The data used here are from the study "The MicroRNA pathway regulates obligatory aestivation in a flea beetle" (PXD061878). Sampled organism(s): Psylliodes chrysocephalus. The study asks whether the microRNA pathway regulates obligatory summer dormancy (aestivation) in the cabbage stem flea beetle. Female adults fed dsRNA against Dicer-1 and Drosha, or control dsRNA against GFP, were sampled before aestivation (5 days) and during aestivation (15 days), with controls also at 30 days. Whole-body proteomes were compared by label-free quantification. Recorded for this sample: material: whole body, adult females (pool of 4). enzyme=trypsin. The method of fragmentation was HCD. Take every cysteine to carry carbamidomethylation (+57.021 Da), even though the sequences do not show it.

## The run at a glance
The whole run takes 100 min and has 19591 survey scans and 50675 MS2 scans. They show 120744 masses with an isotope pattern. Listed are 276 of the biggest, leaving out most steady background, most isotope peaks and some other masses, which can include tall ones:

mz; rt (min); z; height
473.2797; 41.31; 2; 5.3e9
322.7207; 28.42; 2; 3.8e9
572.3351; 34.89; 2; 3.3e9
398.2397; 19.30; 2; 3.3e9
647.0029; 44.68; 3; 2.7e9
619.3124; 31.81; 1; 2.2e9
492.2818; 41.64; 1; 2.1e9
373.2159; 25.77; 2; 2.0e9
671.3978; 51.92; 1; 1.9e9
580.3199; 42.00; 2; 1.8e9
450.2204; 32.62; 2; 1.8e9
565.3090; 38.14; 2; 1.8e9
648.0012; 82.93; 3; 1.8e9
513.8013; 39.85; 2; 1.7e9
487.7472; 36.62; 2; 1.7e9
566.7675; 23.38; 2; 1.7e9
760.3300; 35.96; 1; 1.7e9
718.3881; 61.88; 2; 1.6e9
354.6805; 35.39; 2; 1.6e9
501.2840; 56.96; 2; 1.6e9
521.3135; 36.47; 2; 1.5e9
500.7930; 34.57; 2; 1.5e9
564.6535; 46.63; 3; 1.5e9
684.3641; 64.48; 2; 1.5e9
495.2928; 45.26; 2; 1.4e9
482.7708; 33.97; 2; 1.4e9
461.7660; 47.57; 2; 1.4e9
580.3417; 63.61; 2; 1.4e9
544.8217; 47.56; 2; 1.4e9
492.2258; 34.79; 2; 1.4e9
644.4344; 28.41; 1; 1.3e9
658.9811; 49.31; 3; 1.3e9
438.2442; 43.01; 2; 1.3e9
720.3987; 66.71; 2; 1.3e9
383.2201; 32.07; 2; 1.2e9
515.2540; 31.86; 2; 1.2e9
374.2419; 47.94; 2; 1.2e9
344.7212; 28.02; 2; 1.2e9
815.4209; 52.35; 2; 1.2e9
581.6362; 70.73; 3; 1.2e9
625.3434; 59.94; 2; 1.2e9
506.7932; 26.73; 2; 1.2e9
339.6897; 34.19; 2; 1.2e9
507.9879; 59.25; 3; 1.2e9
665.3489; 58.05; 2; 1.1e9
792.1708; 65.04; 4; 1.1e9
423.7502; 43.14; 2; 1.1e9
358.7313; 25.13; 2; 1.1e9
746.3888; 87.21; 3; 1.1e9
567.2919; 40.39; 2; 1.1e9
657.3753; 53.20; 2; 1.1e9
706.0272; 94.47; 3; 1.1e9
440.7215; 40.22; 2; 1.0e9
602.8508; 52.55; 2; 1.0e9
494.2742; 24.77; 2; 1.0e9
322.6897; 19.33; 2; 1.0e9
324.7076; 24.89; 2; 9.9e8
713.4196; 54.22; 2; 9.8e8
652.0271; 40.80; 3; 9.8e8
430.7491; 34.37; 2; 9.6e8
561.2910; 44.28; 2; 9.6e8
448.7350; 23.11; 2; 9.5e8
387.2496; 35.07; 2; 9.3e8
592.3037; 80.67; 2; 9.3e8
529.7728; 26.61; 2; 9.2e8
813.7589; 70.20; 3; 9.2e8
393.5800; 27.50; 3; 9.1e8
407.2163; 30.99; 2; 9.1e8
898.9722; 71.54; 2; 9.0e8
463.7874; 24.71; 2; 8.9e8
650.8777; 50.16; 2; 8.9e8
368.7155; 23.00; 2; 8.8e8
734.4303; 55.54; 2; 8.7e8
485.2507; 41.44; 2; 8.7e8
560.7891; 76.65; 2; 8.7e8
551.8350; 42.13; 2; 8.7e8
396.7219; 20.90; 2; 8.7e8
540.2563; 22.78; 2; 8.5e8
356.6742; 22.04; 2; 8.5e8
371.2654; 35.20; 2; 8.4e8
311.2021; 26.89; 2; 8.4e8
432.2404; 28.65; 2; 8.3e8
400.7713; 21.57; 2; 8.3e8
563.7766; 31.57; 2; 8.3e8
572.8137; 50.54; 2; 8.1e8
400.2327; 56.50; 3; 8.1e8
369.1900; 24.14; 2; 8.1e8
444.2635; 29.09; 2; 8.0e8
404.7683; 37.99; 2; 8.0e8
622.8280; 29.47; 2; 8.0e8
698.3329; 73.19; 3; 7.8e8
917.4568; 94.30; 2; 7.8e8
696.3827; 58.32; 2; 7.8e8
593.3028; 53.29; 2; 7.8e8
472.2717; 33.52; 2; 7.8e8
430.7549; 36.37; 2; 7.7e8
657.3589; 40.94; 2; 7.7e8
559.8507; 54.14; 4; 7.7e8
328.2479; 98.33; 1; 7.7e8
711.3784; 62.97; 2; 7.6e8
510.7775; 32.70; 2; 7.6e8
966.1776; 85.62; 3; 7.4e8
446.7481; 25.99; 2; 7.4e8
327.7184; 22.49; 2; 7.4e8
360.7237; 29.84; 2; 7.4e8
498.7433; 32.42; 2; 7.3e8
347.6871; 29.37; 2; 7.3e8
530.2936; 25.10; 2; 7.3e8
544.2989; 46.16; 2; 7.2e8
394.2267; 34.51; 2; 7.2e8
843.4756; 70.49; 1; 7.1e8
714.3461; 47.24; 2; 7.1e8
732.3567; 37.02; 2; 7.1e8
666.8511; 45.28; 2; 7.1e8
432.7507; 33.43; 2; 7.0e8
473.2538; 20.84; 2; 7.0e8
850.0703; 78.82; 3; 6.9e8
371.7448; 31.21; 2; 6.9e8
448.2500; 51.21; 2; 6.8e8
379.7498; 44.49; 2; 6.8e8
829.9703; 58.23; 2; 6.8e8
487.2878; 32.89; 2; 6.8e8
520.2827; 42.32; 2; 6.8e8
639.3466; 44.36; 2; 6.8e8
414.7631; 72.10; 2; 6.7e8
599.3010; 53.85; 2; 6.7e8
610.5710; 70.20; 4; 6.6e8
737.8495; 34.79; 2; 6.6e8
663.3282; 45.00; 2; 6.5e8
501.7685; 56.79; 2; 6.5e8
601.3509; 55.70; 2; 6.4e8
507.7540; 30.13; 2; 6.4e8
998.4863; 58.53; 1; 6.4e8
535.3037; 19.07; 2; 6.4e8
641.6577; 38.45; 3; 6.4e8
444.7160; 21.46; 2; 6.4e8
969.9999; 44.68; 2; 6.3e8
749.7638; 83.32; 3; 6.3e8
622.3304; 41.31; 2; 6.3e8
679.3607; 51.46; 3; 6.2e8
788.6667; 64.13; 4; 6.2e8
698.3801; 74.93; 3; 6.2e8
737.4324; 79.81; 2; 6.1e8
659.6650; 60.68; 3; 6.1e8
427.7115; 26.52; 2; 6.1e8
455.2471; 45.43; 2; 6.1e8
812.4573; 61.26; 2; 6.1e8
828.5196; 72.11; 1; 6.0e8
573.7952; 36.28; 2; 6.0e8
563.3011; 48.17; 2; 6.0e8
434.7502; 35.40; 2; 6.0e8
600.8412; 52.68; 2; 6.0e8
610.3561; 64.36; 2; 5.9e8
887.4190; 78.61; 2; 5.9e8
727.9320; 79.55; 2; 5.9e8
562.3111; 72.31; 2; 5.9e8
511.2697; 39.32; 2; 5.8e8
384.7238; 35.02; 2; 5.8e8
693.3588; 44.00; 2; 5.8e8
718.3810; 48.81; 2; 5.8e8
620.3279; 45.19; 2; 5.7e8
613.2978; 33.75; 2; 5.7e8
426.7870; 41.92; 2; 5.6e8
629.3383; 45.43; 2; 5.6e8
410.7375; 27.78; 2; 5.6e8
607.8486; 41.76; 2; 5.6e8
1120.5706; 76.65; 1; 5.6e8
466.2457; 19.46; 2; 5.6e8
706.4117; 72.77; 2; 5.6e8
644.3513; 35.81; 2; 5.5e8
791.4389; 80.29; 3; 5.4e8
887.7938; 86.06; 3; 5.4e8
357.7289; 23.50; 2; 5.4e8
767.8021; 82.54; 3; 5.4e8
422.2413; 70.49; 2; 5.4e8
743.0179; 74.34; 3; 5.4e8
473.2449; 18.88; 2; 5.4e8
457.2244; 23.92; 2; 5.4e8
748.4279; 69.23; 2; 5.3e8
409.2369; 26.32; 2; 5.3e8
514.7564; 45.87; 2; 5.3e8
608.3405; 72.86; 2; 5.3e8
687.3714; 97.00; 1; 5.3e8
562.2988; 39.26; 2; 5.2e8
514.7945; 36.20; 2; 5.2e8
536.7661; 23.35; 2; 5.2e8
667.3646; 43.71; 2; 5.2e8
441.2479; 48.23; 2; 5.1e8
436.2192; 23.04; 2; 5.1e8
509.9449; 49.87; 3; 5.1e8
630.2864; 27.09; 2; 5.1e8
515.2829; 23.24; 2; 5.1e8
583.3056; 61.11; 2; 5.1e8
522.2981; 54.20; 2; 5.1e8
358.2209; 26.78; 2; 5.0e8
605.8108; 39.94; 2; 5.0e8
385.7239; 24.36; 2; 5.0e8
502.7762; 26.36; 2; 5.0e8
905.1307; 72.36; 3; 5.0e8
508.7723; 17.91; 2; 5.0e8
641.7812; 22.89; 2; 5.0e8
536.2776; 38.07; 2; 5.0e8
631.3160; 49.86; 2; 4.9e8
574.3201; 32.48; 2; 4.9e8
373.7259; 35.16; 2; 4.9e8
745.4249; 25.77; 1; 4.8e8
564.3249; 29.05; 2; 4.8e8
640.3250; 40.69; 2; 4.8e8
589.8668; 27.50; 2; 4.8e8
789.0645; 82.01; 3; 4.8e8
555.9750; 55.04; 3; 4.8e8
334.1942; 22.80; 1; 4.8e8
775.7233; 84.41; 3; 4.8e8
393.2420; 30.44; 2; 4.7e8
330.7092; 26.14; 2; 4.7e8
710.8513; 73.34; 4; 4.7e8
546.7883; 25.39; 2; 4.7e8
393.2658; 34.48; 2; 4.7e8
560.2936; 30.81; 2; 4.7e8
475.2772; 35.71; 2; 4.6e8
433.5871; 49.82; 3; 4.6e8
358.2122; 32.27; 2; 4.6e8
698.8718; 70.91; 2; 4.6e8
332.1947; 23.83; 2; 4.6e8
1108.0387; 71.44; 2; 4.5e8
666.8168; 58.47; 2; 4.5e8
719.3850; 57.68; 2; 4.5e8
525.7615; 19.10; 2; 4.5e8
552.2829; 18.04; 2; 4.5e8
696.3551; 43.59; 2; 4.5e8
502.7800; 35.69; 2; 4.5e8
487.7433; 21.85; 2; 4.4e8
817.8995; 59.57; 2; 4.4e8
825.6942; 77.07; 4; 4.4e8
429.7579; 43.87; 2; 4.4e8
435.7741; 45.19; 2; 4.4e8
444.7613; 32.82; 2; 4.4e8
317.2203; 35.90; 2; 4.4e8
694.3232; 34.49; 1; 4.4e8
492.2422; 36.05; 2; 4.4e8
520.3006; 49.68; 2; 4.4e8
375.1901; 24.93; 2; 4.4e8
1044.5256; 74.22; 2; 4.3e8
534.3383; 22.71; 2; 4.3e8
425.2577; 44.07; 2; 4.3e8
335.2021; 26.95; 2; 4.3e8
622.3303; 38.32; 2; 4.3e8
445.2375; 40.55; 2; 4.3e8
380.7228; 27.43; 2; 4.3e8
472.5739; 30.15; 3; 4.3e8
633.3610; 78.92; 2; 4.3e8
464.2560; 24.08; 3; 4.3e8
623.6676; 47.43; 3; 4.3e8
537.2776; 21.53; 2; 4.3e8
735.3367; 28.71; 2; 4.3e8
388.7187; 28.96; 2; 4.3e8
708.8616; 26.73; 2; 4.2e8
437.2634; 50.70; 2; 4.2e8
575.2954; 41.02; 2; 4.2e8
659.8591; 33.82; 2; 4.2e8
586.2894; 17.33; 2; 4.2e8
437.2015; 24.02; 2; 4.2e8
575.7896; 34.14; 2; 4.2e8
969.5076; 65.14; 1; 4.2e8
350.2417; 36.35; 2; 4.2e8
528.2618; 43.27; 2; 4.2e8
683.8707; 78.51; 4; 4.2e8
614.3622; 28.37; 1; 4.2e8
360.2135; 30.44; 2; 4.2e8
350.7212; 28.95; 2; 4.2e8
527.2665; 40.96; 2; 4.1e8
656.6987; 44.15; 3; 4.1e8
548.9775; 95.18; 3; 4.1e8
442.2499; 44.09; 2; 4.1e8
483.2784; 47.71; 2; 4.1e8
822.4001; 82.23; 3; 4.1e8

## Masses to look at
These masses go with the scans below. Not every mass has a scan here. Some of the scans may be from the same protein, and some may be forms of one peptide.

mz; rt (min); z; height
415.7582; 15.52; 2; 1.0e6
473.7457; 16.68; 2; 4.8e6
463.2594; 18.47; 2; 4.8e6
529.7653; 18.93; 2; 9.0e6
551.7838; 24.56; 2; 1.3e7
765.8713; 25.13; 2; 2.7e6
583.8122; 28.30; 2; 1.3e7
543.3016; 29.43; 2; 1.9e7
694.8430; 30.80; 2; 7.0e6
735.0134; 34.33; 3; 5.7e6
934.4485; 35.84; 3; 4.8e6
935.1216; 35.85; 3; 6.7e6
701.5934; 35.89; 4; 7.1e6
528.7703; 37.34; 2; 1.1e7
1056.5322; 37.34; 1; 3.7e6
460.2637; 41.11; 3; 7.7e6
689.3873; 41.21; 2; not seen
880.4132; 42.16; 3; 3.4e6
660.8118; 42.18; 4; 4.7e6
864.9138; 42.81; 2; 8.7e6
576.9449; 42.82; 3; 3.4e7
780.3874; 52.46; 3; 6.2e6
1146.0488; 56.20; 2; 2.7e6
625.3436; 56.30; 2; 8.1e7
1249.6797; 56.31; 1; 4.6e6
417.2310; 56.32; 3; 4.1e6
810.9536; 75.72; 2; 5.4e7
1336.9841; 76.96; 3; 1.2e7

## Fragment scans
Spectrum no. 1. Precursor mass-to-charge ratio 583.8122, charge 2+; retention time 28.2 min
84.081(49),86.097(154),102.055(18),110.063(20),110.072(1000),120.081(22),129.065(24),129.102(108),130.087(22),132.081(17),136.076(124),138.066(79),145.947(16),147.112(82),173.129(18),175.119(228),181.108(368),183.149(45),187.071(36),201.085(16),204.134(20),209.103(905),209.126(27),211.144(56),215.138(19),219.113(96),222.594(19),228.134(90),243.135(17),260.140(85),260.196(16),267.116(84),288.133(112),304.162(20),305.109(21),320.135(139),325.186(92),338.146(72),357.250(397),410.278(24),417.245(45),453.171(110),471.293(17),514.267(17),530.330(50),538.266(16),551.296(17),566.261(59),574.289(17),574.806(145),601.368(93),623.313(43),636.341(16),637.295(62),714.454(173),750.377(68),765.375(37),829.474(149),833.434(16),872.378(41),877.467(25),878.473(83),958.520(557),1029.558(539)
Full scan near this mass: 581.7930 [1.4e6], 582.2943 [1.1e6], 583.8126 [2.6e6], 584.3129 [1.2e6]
Sequence: HAEDLALLER [99%]
Source protein: Lamin (PSYICH_LOCUS3194, A0A9P0CK42)
Matched peaks: immonium L/I (86.097), immonium E (102.055), immonium H (110.072), y1 (175.119), a2 (181.108), int(AE) (201.085), b2 (209.103), int(LE-CO) (215.138), int(LE) (243.135), y2 (304.162), b3-H2O (320.135), b3 (338.146), y3 (417.245), b4 (453.171), y4 (530.330), a5 (538.266), b5 (566.261), precursor-H2O++ (574.806), y5 (601.368), b6 (637.295), y6 (714.454), b7 (750.377), y7 (829.474), y8 (958.520), y9 (1029.558)

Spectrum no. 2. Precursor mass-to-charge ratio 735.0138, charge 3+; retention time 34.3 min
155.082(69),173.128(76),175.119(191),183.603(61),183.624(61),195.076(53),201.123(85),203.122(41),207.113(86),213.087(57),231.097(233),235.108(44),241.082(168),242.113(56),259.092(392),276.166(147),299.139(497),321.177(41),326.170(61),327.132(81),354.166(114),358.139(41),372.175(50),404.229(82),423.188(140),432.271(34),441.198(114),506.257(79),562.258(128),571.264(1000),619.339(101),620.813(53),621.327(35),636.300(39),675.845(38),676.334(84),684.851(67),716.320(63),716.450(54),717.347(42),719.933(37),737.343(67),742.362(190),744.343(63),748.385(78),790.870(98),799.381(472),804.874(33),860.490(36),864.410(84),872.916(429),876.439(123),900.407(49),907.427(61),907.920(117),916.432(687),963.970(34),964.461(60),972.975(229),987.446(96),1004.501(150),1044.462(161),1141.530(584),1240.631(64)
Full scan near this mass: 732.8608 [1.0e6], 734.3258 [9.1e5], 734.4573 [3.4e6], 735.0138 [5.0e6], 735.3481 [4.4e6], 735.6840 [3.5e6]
Sequence: EELSFNDQVHQQELTETR [99%]
Source protein: Lamin (PSYICH_LOCUS3194, A0A9P0CK42)
Matched peaks: int(LS-CO) (173.128), y1 (175.119), int(LS) (201.123), int(SF-CO) (207.113), a2 (231.097), int(SF) (235.108), b2-H2O (241.082), b2 (259.092), y2 (276.166), b3-H2O (354.166), b3 (372.175), b4-H2O (441.198), y4 (506.257), y5 (619.339), y10++ (620.813), y11-H2O++ (675.845), y11-NH3++ (676.334), y11++ (684.851), y12++ (742.362), y6 (748.385), y13-NH3++ (790.870), y13++ (799.381), y14-NH3++ (864.410), y14++ (872.916), y7 (876.439), y15-H2O++ (907.427), y15-NH3++ (907.920), y15++ (916.432), y16-H2O++ (963.970), y16-NH3++ (964.461), y16++ (972.975), y8 (1004.501), b9-H2O (1044.462), y10 (1240.631)

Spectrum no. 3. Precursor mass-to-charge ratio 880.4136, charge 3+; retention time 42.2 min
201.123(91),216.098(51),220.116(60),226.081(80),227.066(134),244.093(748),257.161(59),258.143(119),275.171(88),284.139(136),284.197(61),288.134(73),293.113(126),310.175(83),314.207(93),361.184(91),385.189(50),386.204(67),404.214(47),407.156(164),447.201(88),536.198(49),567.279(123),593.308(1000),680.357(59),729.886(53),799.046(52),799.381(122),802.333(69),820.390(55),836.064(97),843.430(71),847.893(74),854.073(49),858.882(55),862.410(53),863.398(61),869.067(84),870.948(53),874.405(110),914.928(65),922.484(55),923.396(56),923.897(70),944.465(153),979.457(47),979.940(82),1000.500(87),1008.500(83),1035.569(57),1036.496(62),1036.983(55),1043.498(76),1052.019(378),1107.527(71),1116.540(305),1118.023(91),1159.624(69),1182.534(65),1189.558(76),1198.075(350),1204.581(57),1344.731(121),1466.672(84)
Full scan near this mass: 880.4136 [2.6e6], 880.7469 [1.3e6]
Sequence: DQYESQMANNRHEIELLYEQK picked at isotope +1 [99%]
Source protein: Lamin (PSYICH_LOCUS3194, A0A9P0CK42)
Matched peaks: a2 (216.098), b2-H2O (226.081), b2-NH3 (227.066), b2 (244.093), y2-H2O (257.161), y2-NH3 (258.143), y2 (275.171), y4++ (284.139), int(YE) (293.113), y3-H2O (386.204), y3 (404.214), b3 (407.156), b4 (536.198), y4 (567.279), y5 (680.357), y19+++ (799.046), y19+++ isotope (799.381), b13++ (802.333), y13++ (843.430), b14++ (858.882), precursor-NH3+++ (874.405), y7 (922.484), b15++ (923.396), b15++ isotope (923.897), y15++ (944.465), b16++ (979.940), y16++ (1008.500), y8 (1035.569), b17++ (1036.496), y17-NH3++ (1043.498), y17++ (1052.019), y18-H2O++ (1107.527), y18++ (1116.540), b18++ (1118.023), b19++ (1182.534), y19-NH3++ (1189.558), y19++ (1198.075)

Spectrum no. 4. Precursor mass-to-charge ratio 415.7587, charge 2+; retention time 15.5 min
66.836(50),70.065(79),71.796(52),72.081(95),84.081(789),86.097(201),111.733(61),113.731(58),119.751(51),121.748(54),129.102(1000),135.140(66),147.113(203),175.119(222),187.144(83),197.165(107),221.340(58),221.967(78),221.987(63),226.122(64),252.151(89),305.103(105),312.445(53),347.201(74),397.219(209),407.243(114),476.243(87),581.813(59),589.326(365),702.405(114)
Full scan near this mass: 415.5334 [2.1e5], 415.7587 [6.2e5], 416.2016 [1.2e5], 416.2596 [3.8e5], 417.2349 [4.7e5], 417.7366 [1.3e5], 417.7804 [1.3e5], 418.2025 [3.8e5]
Sequence: KLLEATR [95%]
Source protein: Lamin (PSYICH_LOCUS3194, A0A9P0CK42)
Matched peaks: immonium K-NH3 (84.081), immonium L/I (86.097), y1 (175.119), y3 (347.201), precursor-NH3++ (407.243), y4 (476.243), y5 (589.326), y6 (702.405)

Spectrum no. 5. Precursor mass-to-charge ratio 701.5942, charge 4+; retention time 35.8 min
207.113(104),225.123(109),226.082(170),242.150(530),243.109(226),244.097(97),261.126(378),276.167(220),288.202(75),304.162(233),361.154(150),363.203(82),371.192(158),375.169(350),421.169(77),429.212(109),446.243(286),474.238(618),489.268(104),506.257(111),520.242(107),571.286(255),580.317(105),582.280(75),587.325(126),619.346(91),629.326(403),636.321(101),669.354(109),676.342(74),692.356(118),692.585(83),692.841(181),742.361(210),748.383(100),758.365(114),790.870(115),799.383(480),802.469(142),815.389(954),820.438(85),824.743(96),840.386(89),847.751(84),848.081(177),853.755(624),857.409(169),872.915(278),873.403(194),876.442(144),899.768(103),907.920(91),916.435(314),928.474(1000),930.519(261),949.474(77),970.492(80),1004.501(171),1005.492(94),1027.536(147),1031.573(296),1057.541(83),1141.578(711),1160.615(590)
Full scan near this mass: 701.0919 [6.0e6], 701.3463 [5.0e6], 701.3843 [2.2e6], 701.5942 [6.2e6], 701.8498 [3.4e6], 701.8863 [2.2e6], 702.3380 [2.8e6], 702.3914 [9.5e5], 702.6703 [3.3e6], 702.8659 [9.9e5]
Sequence: NQSLREELSFNDQVHQQELTETR picked at isotope +2 [99%]
Source protein: Lamin (PSYICH_LOCUS3194, A0A9P0CK42)
Matched peaks: b2-NH3 (226.082), b2 (243.109), y2 (276.167), int(QEL) (371.192), b7++ (429.212), y4 (506.257), y9++ (571.286), y14+++ (582.280), y5 (619.346), y11-NH3++ (676.342), y12++ (742.361), y6 (748.383), y13-NH3++ (790.870), y13++ (799.383), y20+++ (824.743), b7-NH3 (840.386), y21+++ (853.755), b7 (857.409), y14++ (872.915), y7 (876.442), y15-NH3++ (907.920), y15++ (916.435), b8 (970.492), y8 (1004.501)

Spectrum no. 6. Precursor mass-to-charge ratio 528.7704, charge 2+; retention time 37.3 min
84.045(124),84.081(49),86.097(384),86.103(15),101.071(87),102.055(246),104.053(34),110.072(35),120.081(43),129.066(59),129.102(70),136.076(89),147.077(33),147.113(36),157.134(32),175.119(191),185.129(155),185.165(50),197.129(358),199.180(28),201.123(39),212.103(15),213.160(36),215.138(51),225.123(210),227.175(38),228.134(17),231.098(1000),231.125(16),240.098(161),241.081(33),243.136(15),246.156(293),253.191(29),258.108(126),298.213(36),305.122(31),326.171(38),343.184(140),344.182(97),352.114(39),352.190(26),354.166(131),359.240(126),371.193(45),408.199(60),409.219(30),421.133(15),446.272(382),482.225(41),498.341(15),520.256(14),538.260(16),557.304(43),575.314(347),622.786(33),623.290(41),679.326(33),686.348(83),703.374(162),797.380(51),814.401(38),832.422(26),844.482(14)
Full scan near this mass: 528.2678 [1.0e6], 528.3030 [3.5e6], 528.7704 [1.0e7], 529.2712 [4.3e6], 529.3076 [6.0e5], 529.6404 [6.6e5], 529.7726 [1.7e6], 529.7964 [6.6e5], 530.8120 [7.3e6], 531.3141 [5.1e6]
Sequence: [Gln->pyro-Glu]-QLEQESLAR [99%]
Source protein: Lamin (PSYICH_LOCUS3194, A0A9P0CK42)
Matched peaks: a1 (84.045), immonium L/I (86.097), immonium Q (101.071), immonium E (102.055), int(LA-CO) (157.134), y1 (175.119), int(LA) (185.129), a2 (197.129), int(SL) (201.123), int(LE-CO) (215.138), b2 (225.123), int(EQ-H2O) (240.098), int(LE) (243.136), y2 (246.156), int(EQ) (258.108), a3 (326.171), y6-H2O++ (343.184), y6++ (352.190), b3 (354.166), y3 (359.240), int(LEQ) (371.193), y7-NH3++ (408.199), y4 (446.272), b4 (482.225), precursor-NH3++ (520.256), y5-H2O (557.304), y5 (575.314), y6-NH3 (686.348), y6 (703.374), y7-H2O (814.401), y7 (832.422)

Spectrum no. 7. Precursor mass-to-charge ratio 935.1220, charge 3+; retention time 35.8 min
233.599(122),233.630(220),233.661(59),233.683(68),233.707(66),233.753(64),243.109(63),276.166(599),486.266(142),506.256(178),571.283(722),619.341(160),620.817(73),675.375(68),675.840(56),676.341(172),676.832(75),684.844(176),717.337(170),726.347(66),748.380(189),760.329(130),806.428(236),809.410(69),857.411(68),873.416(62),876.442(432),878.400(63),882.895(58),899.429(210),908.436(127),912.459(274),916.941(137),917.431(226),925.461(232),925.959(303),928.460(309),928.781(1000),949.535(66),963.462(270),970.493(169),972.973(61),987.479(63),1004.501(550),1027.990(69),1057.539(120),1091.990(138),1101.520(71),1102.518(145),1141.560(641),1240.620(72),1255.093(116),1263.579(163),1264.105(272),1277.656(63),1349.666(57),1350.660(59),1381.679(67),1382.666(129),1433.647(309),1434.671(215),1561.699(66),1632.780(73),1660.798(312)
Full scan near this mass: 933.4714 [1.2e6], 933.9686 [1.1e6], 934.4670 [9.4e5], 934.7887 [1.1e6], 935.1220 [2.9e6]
Sequence: NQSLREELSFNDQVHQQELTETR picked at isotope +2 [99%]
Source protein: Lamin (PSYICH_LOCUS3194, A0A9P0CK42)
Matched peaks: b2 (243.109), y2 (276.166), int(SLRE) (486.266), y4 (506.256), y9++ (571.283), y5 (619.341), y10++ (620.817), y11-H2O++ (675.840), y11-NH3++ (676.341), y11++ (684.844), b12++ (717.337), y6 (748.380), b7 (857.411), y7 (876.442), b15++ (899.429), precursor-H2O+++ (928.460), precursor-NH3+++ (928.781), b16++ (963.462), b8 (970.493), y16++ (972.973), y8-NH3 (987.479), y8 (1004.501), b9 (1057.539), y9 (1141.560), y10 (1240.620), b21-NH3++ (1255.093), y11-H2O (1350.660), b12 (1433.647), b14 (1660.798)

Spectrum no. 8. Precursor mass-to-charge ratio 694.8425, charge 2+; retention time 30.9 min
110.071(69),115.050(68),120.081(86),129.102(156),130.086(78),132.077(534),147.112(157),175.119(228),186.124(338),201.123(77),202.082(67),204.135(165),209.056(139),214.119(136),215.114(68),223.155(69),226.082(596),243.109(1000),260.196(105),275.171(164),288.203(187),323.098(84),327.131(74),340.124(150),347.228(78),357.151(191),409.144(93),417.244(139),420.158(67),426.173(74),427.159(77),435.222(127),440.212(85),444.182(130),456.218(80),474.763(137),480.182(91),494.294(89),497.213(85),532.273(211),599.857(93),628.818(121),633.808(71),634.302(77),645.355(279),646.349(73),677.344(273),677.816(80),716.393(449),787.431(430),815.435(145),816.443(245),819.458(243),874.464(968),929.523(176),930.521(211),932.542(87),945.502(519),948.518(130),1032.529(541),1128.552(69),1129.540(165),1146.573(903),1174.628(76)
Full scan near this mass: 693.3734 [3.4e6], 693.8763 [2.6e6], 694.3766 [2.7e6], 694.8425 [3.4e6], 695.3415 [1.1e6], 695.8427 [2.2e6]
Sequence: NQNSASAALDELR [99%]
Source protein: Lamin (PSYICH_LOCUS3194, A0A9P0CK42)
Matched peaks: y1 (175.119), int(NS) (202.082), a2 (215.114), b2-NH3 (226.082), b2 (243.109), y2 (288.203), b3-NH3 (340.124), b3 (357.151), y3 (417.244), b4-H2O (426.173), b4-NH3 (427.159), b4 (444.182), b5-H2O (497.213), y4 (532.273), y12-H2O++ (628.818), y5 (645.355), y6 (716.393), y7 (787.431), y8 (874.464), y9 (945.502), y10 (1032.529), y11-NH3 (1129.540), y11 (1146.573)

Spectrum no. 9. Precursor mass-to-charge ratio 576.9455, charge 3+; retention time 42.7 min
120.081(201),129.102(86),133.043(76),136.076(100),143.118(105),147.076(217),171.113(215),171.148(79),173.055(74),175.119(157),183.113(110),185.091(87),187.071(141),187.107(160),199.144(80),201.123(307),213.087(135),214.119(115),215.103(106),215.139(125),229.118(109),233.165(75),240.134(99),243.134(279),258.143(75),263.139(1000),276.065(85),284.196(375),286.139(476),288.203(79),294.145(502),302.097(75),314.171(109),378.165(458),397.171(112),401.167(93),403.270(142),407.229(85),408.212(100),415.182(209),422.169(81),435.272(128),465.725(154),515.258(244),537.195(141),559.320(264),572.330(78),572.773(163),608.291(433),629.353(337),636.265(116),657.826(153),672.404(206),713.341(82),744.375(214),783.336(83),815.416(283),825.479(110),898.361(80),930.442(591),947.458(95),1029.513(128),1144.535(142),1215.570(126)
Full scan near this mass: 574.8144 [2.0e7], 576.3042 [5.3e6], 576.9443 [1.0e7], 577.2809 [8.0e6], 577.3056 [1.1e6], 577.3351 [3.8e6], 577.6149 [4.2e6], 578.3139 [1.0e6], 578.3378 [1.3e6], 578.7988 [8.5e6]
Sequence: GDIEVADVDADGHFIR [99%]
Source protein: Lamin (PSYICH_LOCUS3194, A0A9P0CK42)
Matched peaks: immonium F (120.081), int(VA-CO) (143.118), int(VA) (171.113), b2 (173.055), y1 (175.119), int(AD) (187.071), int(DV-CO) (187.107), int(DI-CO) (201.123), int(DV) (215.103), int(IE-CO) (215.139), int(DI) (229.118), int(IE) (243.134), a3 (258.143), b3 (286.139), y2 (288.203), int(DAD) (302.097), b4-H2O (397.171), int(ADVD) (401.167), y7++ (408.212), b4 (415.182), y3 (435.272), y8++ (465.725), y9++ (515.258), y4 (572.330), y10++ (572.773), y11++ (608.291), y5 (629.353), y12++ (657.826), y13-H2O++ (713.341), y6 (744.375), y7 (815.416), y8 (930.442), y9 (1029.513), y10 (1144.535), y11 (1215.570)

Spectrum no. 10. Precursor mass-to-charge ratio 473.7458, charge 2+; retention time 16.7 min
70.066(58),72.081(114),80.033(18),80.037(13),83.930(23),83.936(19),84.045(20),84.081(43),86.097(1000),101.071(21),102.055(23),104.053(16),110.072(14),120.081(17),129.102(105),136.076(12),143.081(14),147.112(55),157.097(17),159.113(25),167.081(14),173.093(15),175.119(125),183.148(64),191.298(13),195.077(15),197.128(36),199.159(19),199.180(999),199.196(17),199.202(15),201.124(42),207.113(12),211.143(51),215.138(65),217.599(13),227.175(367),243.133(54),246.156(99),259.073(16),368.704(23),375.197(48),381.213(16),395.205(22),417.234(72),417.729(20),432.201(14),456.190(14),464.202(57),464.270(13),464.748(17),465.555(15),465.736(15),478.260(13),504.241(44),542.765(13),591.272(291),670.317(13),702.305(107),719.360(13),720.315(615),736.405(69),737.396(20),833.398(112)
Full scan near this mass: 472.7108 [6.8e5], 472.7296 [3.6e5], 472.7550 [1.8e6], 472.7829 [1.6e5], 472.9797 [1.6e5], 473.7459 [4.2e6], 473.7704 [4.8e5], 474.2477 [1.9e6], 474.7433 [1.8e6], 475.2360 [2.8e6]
Sequence: LLESEEAR [99%]
Source protein: Lamin (PSYICH_LOCUS3194, A0A9P0CK42)
Matched peaks: immonium E-H2O (84.045), immonium L/I (86.097), immonium E (102.055), y1 (175.119), a2 (199.180), int(LE-CO) (215.138), b2 (227.175), int(LE) (243.133), y2 (246.156), y3 (375.197), y4 (504.241), y5 (591.272), y6-H2O (702.305), y6 (720.315), y7 (833.398)

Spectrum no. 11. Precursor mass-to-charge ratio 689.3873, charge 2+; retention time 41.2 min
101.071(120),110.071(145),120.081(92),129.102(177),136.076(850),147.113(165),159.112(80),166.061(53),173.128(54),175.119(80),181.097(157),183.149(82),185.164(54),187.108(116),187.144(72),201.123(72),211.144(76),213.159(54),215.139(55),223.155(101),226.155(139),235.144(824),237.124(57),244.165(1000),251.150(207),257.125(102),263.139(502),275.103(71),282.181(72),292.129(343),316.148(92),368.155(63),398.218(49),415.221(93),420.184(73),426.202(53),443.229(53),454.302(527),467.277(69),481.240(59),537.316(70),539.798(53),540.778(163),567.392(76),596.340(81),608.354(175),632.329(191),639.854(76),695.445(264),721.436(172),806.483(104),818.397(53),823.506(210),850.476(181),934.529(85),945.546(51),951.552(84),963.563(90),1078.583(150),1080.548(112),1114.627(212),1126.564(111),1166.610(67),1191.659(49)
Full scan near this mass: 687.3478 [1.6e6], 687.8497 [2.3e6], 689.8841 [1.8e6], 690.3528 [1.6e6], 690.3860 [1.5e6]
Sequence: VSLDLEIAAYRK [99%]
Source protein: Lamin (PSYICH_LOCUS3194, A0A9P0CK42)
Matched peaks: y1-H2O (129.102), immonium Y (136.076), y1 (147.113), a2 (159.112), b2 (187.108), b3-H2O (282.181), int(SLD) (316.148), b4 (415.221), y4 (537.316), y9++ (539.798), y10++ (596.340), y5 (608.354), y11++ (639.854), y6 (721.436), y7 (850.476), y8-H2O (945.546), y8 (963.563), y9 (1078.583)

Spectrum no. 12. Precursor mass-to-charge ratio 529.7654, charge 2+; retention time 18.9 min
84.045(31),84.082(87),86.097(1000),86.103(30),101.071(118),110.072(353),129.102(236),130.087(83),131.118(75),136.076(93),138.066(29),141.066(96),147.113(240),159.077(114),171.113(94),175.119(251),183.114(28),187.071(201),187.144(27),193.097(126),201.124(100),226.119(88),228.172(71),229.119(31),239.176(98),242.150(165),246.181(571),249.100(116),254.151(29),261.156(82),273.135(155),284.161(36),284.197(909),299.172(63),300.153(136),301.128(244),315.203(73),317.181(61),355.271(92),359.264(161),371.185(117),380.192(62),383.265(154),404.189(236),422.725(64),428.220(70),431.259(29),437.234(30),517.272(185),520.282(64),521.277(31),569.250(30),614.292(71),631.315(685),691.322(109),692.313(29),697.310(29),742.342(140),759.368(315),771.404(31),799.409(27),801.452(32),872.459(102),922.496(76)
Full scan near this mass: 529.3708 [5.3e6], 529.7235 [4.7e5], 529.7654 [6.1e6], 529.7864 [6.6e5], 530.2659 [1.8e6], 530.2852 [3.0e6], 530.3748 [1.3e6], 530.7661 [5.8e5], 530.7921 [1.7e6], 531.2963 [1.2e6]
Sequence: ADLQNLNDR [99%]
Source protein: Lamin (PSYICH_LOCUS3194, A0A9P0CK42)
Matched peaks: immonium Q-NH3 (84.045), immonium L/I (86.097), immonium Q (101.071), a2 (159.077), y1 (175.119), b2 (187.071), b3 (300.153), y6-H2O++ (371.185), y6++ (380.192), y3 (404.189), y4 (517.272), y5-NH3 (614.292), y5 (631.315), y6-NH3 (742.342), y6 (759.368), y7 (872.459)

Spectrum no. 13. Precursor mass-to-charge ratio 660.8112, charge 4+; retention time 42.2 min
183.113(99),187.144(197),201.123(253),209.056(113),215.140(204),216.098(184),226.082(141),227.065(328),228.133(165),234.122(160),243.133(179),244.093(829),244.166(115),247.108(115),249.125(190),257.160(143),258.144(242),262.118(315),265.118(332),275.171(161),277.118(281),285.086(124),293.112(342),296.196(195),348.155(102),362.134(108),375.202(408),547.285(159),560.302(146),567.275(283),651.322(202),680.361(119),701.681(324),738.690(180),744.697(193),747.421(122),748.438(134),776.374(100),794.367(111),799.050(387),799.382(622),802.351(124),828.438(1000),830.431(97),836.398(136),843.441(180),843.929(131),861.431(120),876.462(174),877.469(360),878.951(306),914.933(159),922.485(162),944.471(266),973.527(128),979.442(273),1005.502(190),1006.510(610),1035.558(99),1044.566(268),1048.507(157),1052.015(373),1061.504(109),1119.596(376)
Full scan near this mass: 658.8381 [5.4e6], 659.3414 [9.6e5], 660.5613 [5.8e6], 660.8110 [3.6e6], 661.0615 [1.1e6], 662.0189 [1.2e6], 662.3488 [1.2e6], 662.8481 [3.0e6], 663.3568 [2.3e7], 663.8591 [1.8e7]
Sequence: DQYESQMANNRHEIELLYEQK picked at isotope +2 [99%]
Source protein: Lamin (PSYICH_LOCUS3194, A0A9P0CK42)
Matched peaks: a2 (216.098), b2-H2O (226.082), b2-NH3 (227.065), b2 (244.093), y2-H2O (257.160), y2-NH3 (258.144), y2 (275.171), y4 (567.275), y5 (680.361), y17+++ (701.681), y18+++ (744.697), y19+++ (799.050), y19+++ isotope (799.382), y13++ (843.441), y14++ (878.951), y7 (922.485), y15++ (944.471), y17++ (1052.015)

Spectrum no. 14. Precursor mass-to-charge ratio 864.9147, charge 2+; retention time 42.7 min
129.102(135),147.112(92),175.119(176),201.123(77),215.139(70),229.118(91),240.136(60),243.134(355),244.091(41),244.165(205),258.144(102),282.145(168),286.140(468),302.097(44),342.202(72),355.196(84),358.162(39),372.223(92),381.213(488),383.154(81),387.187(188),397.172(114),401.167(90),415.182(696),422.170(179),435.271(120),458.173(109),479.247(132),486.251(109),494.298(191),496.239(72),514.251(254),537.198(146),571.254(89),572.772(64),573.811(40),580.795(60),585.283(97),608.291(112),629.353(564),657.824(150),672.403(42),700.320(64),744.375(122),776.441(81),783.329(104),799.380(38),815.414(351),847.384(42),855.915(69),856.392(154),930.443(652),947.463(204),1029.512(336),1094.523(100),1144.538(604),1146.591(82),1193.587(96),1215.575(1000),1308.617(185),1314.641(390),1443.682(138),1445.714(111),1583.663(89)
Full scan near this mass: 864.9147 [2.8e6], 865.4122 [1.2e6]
Same neutral mass as scan 9, at another charge and at about the same time. Recurring here: scan 9's y7, y8, y9, y10, y10++, y11, y11++ and y12++.
Sequence: GDIEVADVDADGHFIR [99%]
Source protein: Lamin (PSYICH_LOCUS3194, A0A9P0CK42)
Matched peaks: y1 (175.119), int(DI-CO) (201.123), int(IE-CO) (215.139), int(DI) (229.118), int(IE) (243.134), int(ADG) (244.091), a3 (258.144), b3 (286.140), int(DAD) (302.097), int(IEV) (342.202), int(DIE) (358.162), a4 (387.187), b4-H2O (397.172), int(ADVD) (401.167), b4 (415.182), y3 (435.271), b5-H2O (496.239), b5 (514.251), y10++ (572.772), b6 (585.283), y11++ (608.291), y5 (629.353), y12++ (657.824), b7 (700.320), y6 (744.375), b8 (799.380), y7 (815.414), precursor-H2O++ (855.915), precursor-NH3++ (856.392), y8 (930.443), y9 (1029.512), y10 (1144.538), y11 (1215.575), y12 (1314.641), y13 (1443.682)

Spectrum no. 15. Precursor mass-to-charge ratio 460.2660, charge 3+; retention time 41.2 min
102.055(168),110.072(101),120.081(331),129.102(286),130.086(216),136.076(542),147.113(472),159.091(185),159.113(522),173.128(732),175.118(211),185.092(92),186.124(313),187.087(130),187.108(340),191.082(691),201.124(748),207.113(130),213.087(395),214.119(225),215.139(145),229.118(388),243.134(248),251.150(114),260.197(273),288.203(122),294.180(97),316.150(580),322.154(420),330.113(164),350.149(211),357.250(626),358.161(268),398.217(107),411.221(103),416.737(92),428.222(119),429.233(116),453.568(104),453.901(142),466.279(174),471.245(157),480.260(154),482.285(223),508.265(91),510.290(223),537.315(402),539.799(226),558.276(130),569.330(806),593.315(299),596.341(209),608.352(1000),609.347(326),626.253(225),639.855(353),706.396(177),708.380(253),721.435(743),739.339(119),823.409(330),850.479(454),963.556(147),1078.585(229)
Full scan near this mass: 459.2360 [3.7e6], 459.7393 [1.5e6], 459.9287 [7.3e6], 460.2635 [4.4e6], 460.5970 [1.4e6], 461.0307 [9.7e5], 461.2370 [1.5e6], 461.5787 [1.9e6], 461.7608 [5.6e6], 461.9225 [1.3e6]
Sequence: VSLDLEIAAYRK picked at isotope +1 [99%]
Source protein: Lamin (PSYICH_LOCUS3194, A0A9P0CK42)
Matched peaks: immonium E (102.055), y1-H2O (129.102), y1-NH3 (130.086), immonium Y (136.076), y1 (147.113), a2 (159.113), b2 (187.108), int(SLD) (316.150), int(DLE) (358.161), y7-H2O++ (416.737), int(SLDL) (429.233), y3 (466.279), int(LDLE) (471.245), y8++ (482.285), b5-H2O (510.290), y4 (537.315), y9++ (539.799), y10++ (596.341), y5 (608.352), y11++ (639.855), y6 (721.435), y7 (850.479), y8 (963.556), y9 (1078.585)

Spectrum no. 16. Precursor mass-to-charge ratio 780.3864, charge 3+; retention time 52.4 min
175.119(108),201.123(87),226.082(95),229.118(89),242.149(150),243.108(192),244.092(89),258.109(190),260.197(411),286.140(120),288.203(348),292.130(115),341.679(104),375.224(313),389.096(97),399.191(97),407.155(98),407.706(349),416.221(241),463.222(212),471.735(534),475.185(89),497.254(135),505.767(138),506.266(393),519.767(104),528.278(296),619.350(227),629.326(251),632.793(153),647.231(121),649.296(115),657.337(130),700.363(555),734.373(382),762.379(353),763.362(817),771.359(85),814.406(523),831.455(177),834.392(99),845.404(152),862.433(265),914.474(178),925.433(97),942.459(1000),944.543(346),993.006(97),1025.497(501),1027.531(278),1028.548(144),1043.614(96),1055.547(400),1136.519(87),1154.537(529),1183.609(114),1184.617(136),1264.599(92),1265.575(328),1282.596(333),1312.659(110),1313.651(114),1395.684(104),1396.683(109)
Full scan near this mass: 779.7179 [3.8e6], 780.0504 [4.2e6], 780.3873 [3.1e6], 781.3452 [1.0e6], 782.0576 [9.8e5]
Sequence: LREETANQLQEYQDLMDIK picked at isotope +2 [99%]
Source protein: Lamin (PSYICH_LOCUS3194, A0A9P0CK42)
Matched peaks: int(DL-CO) (201.123), int(DL) (229.118), int(QL) (242.149), int(NQ) (243.108), int(QD) (244.092), int(QE) (258.109), y2 (260.197), int(YQ) (292.130), b6-H2O++ (341.679), y3 (375.224), b7-NH3++ (399.191), int(YQD) (407.155), b7++ (407.706), b8-NH3++ (463.222), b8++ (471.735), int(DLMD) (475.185), y4 (506.266), b9-NH3++ (519.767), b4 (528.278), y5 (619.350), b5 (629.326), y10-H2O++ (632.793), b6 (700.363), y6 (734.373), y12++ (762.379), b7 (814.406), y7-NH3 (845.404), y7 (862.433), a8 (914.474), b8-NH3 (925.433), b8 (942.459), y8 (1025.497), b9 (1055.547), y9-H2O (1136.519), y9 (1154.537), b10 (1183.609), b10 isotope (1184.617), y10-H2O (1264.599), y10-NH3 (1265.575), y10 (1282.596), b11 (1312.659), b11 isotope (1313.651), y11 (1395.684), y11 isotope (1396.683)

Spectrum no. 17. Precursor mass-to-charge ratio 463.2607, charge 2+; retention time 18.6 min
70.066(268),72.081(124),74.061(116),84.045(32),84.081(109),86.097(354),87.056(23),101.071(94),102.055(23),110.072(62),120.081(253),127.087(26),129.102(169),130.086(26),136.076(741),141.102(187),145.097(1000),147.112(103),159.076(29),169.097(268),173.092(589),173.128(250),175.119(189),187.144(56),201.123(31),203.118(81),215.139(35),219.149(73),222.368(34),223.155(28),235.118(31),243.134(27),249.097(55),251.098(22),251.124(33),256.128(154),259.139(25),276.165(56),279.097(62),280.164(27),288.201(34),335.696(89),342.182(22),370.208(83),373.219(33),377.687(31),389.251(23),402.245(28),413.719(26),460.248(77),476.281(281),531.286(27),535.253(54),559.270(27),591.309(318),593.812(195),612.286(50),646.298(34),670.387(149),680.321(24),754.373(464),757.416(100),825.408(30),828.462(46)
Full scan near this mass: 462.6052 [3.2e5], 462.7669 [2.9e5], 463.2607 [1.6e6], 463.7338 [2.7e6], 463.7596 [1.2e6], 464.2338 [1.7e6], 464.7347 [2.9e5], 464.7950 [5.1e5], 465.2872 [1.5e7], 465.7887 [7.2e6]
Sequence: PASPLSPTR [99%]
Source protein: Lamin (PSYICH_LOCUS3194, A0A9P0CK42)
Matched peaks: immonium P (70.066), immonium T (74.061), immonium L/I (86.097), a2 (141.102), b2 (169.097), y1 (175.119), b3 (256.128), y2-NH3 (259.139), y2 (276.165), y6++ (335.696), y7-H2O++ (370.208), y3 (373.219), y4 (460.248), y6 (670.387), y7 (757.416), y8 (828.462)

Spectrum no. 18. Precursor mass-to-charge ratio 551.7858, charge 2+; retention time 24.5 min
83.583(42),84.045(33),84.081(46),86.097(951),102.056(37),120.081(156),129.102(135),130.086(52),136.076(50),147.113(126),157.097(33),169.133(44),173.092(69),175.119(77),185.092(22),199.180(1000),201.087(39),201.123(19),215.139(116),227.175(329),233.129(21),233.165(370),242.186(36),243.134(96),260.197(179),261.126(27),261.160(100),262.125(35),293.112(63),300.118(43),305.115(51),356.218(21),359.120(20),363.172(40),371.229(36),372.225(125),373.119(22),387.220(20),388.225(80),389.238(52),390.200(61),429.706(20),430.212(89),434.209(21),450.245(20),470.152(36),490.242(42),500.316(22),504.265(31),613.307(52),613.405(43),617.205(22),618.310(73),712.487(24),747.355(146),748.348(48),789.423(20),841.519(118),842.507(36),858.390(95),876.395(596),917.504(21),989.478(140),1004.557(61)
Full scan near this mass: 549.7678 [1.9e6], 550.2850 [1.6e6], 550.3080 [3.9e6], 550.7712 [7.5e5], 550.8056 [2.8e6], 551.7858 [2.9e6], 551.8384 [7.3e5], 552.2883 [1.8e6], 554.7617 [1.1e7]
Sequence: LLEENDELK [99%]
Source protein: Lamin (PSYICH_LOCUS3194, A0A9P0CK42)
Matched peaks: immonium E-H2O (84.045), immonium K-NH3 (84.081), immonium L/I (86.097), immonium E (102.056), y1-H2O (129.102), y1-NH3 (130.086), y1 (147.113), a2 (199.180), int(LE-CO) (215.139), b2 (227.175), y2-H2O (242.186), int(LE) (243.134), y2 (260.197), b3 (356.218), int(END) (359.120), y3-H2O (371.229), y3 (389.238), y4 (504.265), y5 (618.310), y6 (747.355), y7-H2O (858.390), y7 (876.395), y8 (989.478)

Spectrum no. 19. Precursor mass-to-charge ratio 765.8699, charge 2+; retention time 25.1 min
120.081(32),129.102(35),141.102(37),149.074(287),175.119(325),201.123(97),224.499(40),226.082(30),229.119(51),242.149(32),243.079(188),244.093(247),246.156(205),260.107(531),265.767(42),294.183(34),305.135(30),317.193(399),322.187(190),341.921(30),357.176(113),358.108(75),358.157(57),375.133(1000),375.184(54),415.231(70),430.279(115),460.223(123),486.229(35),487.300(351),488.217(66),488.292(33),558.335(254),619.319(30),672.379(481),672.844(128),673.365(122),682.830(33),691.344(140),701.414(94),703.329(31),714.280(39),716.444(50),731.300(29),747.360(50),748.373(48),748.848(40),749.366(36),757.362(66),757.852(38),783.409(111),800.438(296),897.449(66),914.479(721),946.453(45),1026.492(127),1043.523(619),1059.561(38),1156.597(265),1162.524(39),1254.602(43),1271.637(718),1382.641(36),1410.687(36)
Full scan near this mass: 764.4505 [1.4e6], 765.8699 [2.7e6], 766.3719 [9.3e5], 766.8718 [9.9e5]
Sequence: MQDLENQNAGLAAR [99%]
Source protein: Lamin (PSYICH_LOCUS3194, A0A9P0CK42)
Matched peaks: y1 (175.119), int(DL-CO) (201.123), int(DL) (229.119), int(AGL) (242.149), b2-NH3 (243.079), int(QD) (244.093), y2 (246.156), b2 (260.107), y3 (317.193), int(QDL) (357.176), b3-NH3 (358.108), b3 (375.133), y4 (430.279), a4 (460.223), y5 (487.300), b4 (488.217), y6 (558.335), y7 (672.379), y13-H2O++ (691.344), b6-NH3 (714.280), b6 (731.300), precursor-NH3++ (757.362), y8-NH3 (783.409), y8 (800.438), y9-NH3 (897.449), y9 (914.479), y10-NH3 (1026.492), y10 (1043.523), y11 (1156.597), y12-NH3 (1254.602), y12 (1271.637)

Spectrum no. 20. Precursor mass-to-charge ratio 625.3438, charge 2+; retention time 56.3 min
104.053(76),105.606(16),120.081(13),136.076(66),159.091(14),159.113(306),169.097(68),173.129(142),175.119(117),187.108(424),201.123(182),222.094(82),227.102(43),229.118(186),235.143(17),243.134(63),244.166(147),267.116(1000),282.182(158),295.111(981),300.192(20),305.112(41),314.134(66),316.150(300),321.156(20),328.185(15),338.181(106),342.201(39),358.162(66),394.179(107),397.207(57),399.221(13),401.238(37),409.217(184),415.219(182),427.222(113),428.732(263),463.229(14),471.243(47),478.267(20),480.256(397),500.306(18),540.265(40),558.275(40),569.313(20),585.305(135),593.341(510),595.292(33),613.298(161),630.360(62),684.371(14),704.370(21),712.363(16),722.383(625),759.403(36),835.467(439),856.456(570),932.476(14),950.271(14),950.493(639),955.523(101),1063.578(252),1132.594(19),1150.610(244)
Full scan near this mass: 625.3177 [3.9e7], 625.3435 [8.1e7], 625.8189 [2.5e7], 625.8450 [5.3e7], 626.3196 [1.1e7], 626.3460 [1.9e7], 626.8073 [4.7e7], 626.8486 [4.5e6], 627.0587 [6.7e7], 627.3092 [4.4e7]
Compared with scan 11, this peptide measures about 128.09 Da lighter. Recurring here: scan 11's b2 and b4. Shifted by that mass: that scan's y5 to 480.256 (y4 here), y6 to 593.341 (y5 here), y7 to 722.383 (y6 here), y8 to 835.467 (y7 here), y9 to 950.493 (y8 here).
Sequence: VSLDLEIAAYR [99%]
Source protein: Lamin (PSYICH_LOCUS3194, A0A9P0CK42)
Matched peaks: immonium Y (136.076), a2 (159.113), b2-H2O (169.097), int(SL-CO) (173.129), y1 (175.119), b2 (187.108), int(SL) (201.123), int(LD) (229.118), int(LE) (243.134), b3-H2O (282.182), b3 (300.192), int(SLD) (316.150), y2-NH3 (321.156), y2 (338.181), int(LDL) (342.201), int(DLE) (358.162), b4-H2O (397.207), y3 (409.217), b4 (415.219), y4-NH3 (463.229), int(LDLE) (471.243), y4 (480.256), y5 (593.341), y6-H2O (704.370), y6 (722.383), y7 (835.467), y8-H2O (932.476), y8 (950.493), y9 (1063.578), y10-H2O (1132.594), y10 (1150.610)
Likely interfering peptide: MYVPESLWPK (2+, m/z 625.32): y2 (244.166), b2 (295.111), b3 (394.179), y5 (630.360), y6 (759.403), y7 (856.456), y8 (955.523)

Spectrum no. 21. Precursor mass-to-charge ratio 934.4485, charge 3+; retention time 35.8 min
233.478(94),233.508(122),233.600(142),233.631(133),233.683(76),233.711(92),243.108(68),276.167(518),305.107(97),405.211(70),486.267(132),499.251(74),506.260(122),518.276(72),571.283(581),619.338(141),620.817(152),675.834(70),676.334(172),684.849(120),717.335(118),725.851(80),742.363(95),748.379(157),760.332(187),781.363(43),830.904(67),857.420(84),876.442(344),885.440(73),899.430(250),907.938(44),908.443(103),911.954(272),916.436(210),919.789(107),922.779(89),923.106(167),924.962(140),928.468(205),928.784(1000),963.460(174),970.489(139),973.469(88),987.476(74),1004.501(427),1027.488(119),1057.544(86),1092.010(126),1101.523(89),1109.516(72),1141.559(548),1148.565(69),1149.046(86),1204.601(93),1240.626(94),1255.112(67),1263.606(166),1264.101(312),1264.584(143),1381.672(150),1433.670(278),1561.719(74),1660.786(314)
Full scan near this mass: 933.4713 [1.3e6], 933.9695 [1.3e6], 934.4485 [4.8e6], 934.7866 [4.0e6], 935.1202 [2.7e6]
Compared with scan 2, the neutral mass is about 598.30 Da heavier. The peaks in common include that scan's y6, y7, y8, y10, y10++, y11++, y12++ and y15++. Moved by the same mass: that scan's b3 to 970.489 (b8 here).
Sequence: NQSLREELSFNDQVHQQELTETR [90%]
Source protein: Lamin (PSYICH_LOCUS3194, A0A9P0CK42)
Matched peaks: b2 (243.108), y2 (276.167), y3 (405.211), int(SLRE) (486.267), int(QQEL) (499.251), y4 (506.260), y9++ (571.283), y5 (619.338), y10++ (620.817), y11-H2O++ (675.834), y11-NH3++ (676.334), y11++ (684.849), b12++ (717.335), y12++ (742.363), y6 (748.379), b13++ (781.363), b14++ (830.904), b7 (857.420), y7 (876.442), b15++ (899.430), y15++ (916.436), precursor-H2O+++ (928.468), precursor-NH3+++ (928.784), b16++ (963.460), b8 (970.489), y8-NH3 (987.476), y8 (1004.501), b17++ (1027.488), b9 (1057.544), b18++ (1092.010), y9 (1141.559), b19++ (1148.565), b10 (1204.601), y10 (1240.626), b21++ (1263.606), b21++ isotope (1264.101), b12 (1433.670), b13 (1561.719), b14 (1660.786)

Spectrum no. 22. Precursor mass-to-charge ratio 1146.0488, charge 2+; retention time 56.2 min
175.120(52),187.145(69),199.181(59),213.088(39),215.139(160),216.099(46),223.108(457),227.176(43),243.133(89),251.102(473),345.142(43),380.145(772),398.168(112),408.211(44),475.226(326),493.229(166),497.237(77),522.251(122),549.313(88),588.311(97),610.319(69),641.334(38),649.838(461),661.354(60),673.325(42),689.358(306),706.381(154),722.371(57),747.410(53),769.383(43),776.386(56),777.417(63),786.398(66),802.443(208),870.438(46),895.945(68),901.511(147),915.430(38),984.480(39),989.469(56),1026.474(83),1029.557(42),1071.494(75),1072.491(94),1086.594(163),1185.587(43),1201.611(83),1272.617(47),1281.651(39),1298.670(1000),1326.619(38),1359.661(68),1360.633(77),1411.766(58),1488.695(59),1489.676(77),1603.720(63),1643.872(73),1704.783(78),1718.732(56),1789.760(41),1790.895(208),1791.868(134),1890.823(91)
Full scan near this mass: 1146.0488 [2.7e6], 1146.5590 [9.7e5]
Sequence: TLLEESQESSLSDFSINSSSK picked at isotope +3 [70%]
Source protein: Lamin (PSYICH_LOCUS3194, A0A9P0CK42), if the peptide is right
Matched peaks: a2 (187.145), b2 (215.139), y4 (408.211), y5 (522.251), y7 (722.371), y9 (984.480), y10 (1071.494), y10 isotope (1072.491)

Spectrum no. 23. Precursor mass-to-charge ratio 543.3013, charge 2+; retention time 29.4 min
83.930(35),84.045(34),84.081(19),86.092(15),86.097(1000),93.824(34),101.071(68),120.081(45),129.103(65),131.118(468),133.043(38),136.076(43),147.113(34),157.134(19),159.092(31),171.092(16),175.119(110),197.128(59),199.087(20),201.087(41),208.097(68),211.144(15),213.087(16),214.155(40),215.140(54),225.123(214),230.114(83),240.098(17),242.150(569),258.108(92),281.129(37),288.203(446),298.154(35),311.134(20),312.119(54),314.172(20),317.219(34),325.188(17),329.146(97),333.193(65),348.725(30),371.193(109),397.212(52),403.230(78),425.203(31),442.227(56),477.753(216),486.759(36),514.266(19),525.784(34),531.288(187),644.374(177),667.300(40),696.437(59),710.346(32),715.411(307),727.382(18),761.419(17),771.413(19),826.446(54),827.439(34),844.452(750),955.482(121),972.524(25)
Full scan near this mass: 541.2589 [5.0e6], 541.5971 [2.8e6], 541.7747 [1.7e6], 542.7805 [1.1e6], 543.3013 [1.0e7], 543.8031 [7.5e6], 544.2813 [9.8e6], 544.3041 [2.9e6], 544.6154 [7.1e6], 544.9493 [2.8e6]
Sequence: LQEALQDLR [99%]
Source protein: Lamin (PSYICH_LOCUS3194, A0A9P0CK42)
Matched peaks: immonium E-H2O (84.045), immonium L/I (86.097), immonium Q (101.071), y1 (175.119), int(EA) (201.087), a2 (214.155), b2-NH3 (225.123), int(QE-CO) (230.114), int(QE-H2O) (240.098), b2 (242.150), int(QE) (258.108), y2 (288.203), int(QEA-H2O) (311.134), int(EAL) (314.172), int(QEA) (329.146), b3 (371.193), y3 (403.230), b4-NH3 (425.203), b4 (442.227), y8-H2O++ (477.753), y8++ (486.759), y4-NH3 (514.266), y4 (531.288), y5 (644.374), y6 (715.411), y7-H2O (826.446), y7 (844.452), y8-NH3 (955.482)

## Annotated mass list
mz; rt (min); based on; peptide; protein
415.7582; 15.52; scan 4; KLLEATR; Lamin (A0A9P0CK42)
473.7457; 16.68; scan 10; LLESEEAR; Lamin (A0A9P0CK42)
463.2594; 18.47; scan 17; PASPLSPTR; Lamin (A0A9P0CK42)
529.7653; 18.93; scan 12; ADLQNLNDR; Lamin (A0A9P0CK42)
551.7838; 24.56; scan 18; LLEENDELK; Lamin (A0A9P0CK42)
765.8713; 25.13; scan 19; MQDLENQNAGLAAR; Lamin (A0A9P0CK42)
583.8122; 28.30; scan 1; HAEDLALLER; Lamin (A0A9P0CK42)
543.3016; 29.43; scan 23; LQEALQDLR; Lamin (A0A9P0CK42)
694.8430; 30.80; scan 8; NQNSASAALDELR; Lamin (A0A9P0CK42)
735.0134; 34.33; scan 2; EELSFNDQVHQQELTETR; Lamin (A0A9P0CK42)
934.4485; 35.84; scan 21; NQSLREELSFNDQVHQQELTETR; Lamin (A0A9P0CK42)
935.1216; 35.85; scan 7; NQSLREELSFNDQVHQQELTETR picked at isotope +2; Lamin (A0A9P0CK42)
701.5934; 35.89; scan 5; NQSLREELSFNDQVHQQELTETR picked at isotope +2; Lamin (A0A9P0CK42)
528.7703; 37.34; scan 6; [Gln->pyro-Glu]-QLEQESLAR; Lamin (A0A9P0CK42)
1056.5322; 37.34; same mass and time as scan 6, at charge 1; [Gln->pyro-Glu]-QLEQESLAR; Lamin (A0A9P0CK42)
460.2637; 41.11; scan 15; VSLDLEIAAYRK picked at isotope +1; Lamin (A0A9P0CK42)
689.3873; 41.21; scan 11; VSLDLEIAAYRK; Lamin (A0A9P0CK42)
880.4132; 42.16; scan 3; DQYESQMANNRHEIELLYEQK picked at isotope +1; Lamin (A0A9P0CK42)
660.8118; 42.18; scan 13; DQYESQMANNRHEIELLYEQK picked at isotope +2; Lamin (A0A9P0CK42)
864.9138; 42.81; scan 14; GDIEVADVDADGHFIR; Lamin (A0A9P0CK42)
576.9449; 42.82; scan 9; GDIEVADVDADGHFIR; Lamin (A0A9P0CK42)
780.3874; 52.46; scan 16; LREETANQLQEYQDLMDIK picked at isotope +2; Lamin (A0A9P0CK42)
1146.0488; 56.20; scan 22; TLLEESQESSLSDFSINSSSK picked at isotope +3 (uncertain); Lamin (A0A9P0CK42), if the peptide is right
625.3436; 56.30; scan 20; VSLDLEIAAYR; Lamin (A0A9P0CK42)
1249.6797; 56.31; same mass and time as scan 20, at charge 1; VSLDLEIAAYR; Lamin (A0A9P0CK42)
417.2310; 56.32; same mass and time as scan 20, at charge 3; VSLDLEIAAYR; Lamin (A0A9P0CK42)
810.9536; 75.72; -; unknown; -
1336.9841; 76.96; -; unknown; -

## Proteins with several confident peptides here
- Scans 1, 2, 3, 4, 5, 6, 7, 8, 9, 10, 11, 12, 13, 14, 15, 16, 17, 18, 19, 20, 21 and 23: 17 peptides of Lamin (PSYICH_LOCUS3194, A0A9P0CK42). These scans cover residues 17-25, 33-41, 109-117, 174-180, 182-190, 197-219, 241-270, 281-293, 306-319, 334-343, 348-386 and 441-456 of its 584 residues. Scan 22 may belong here too.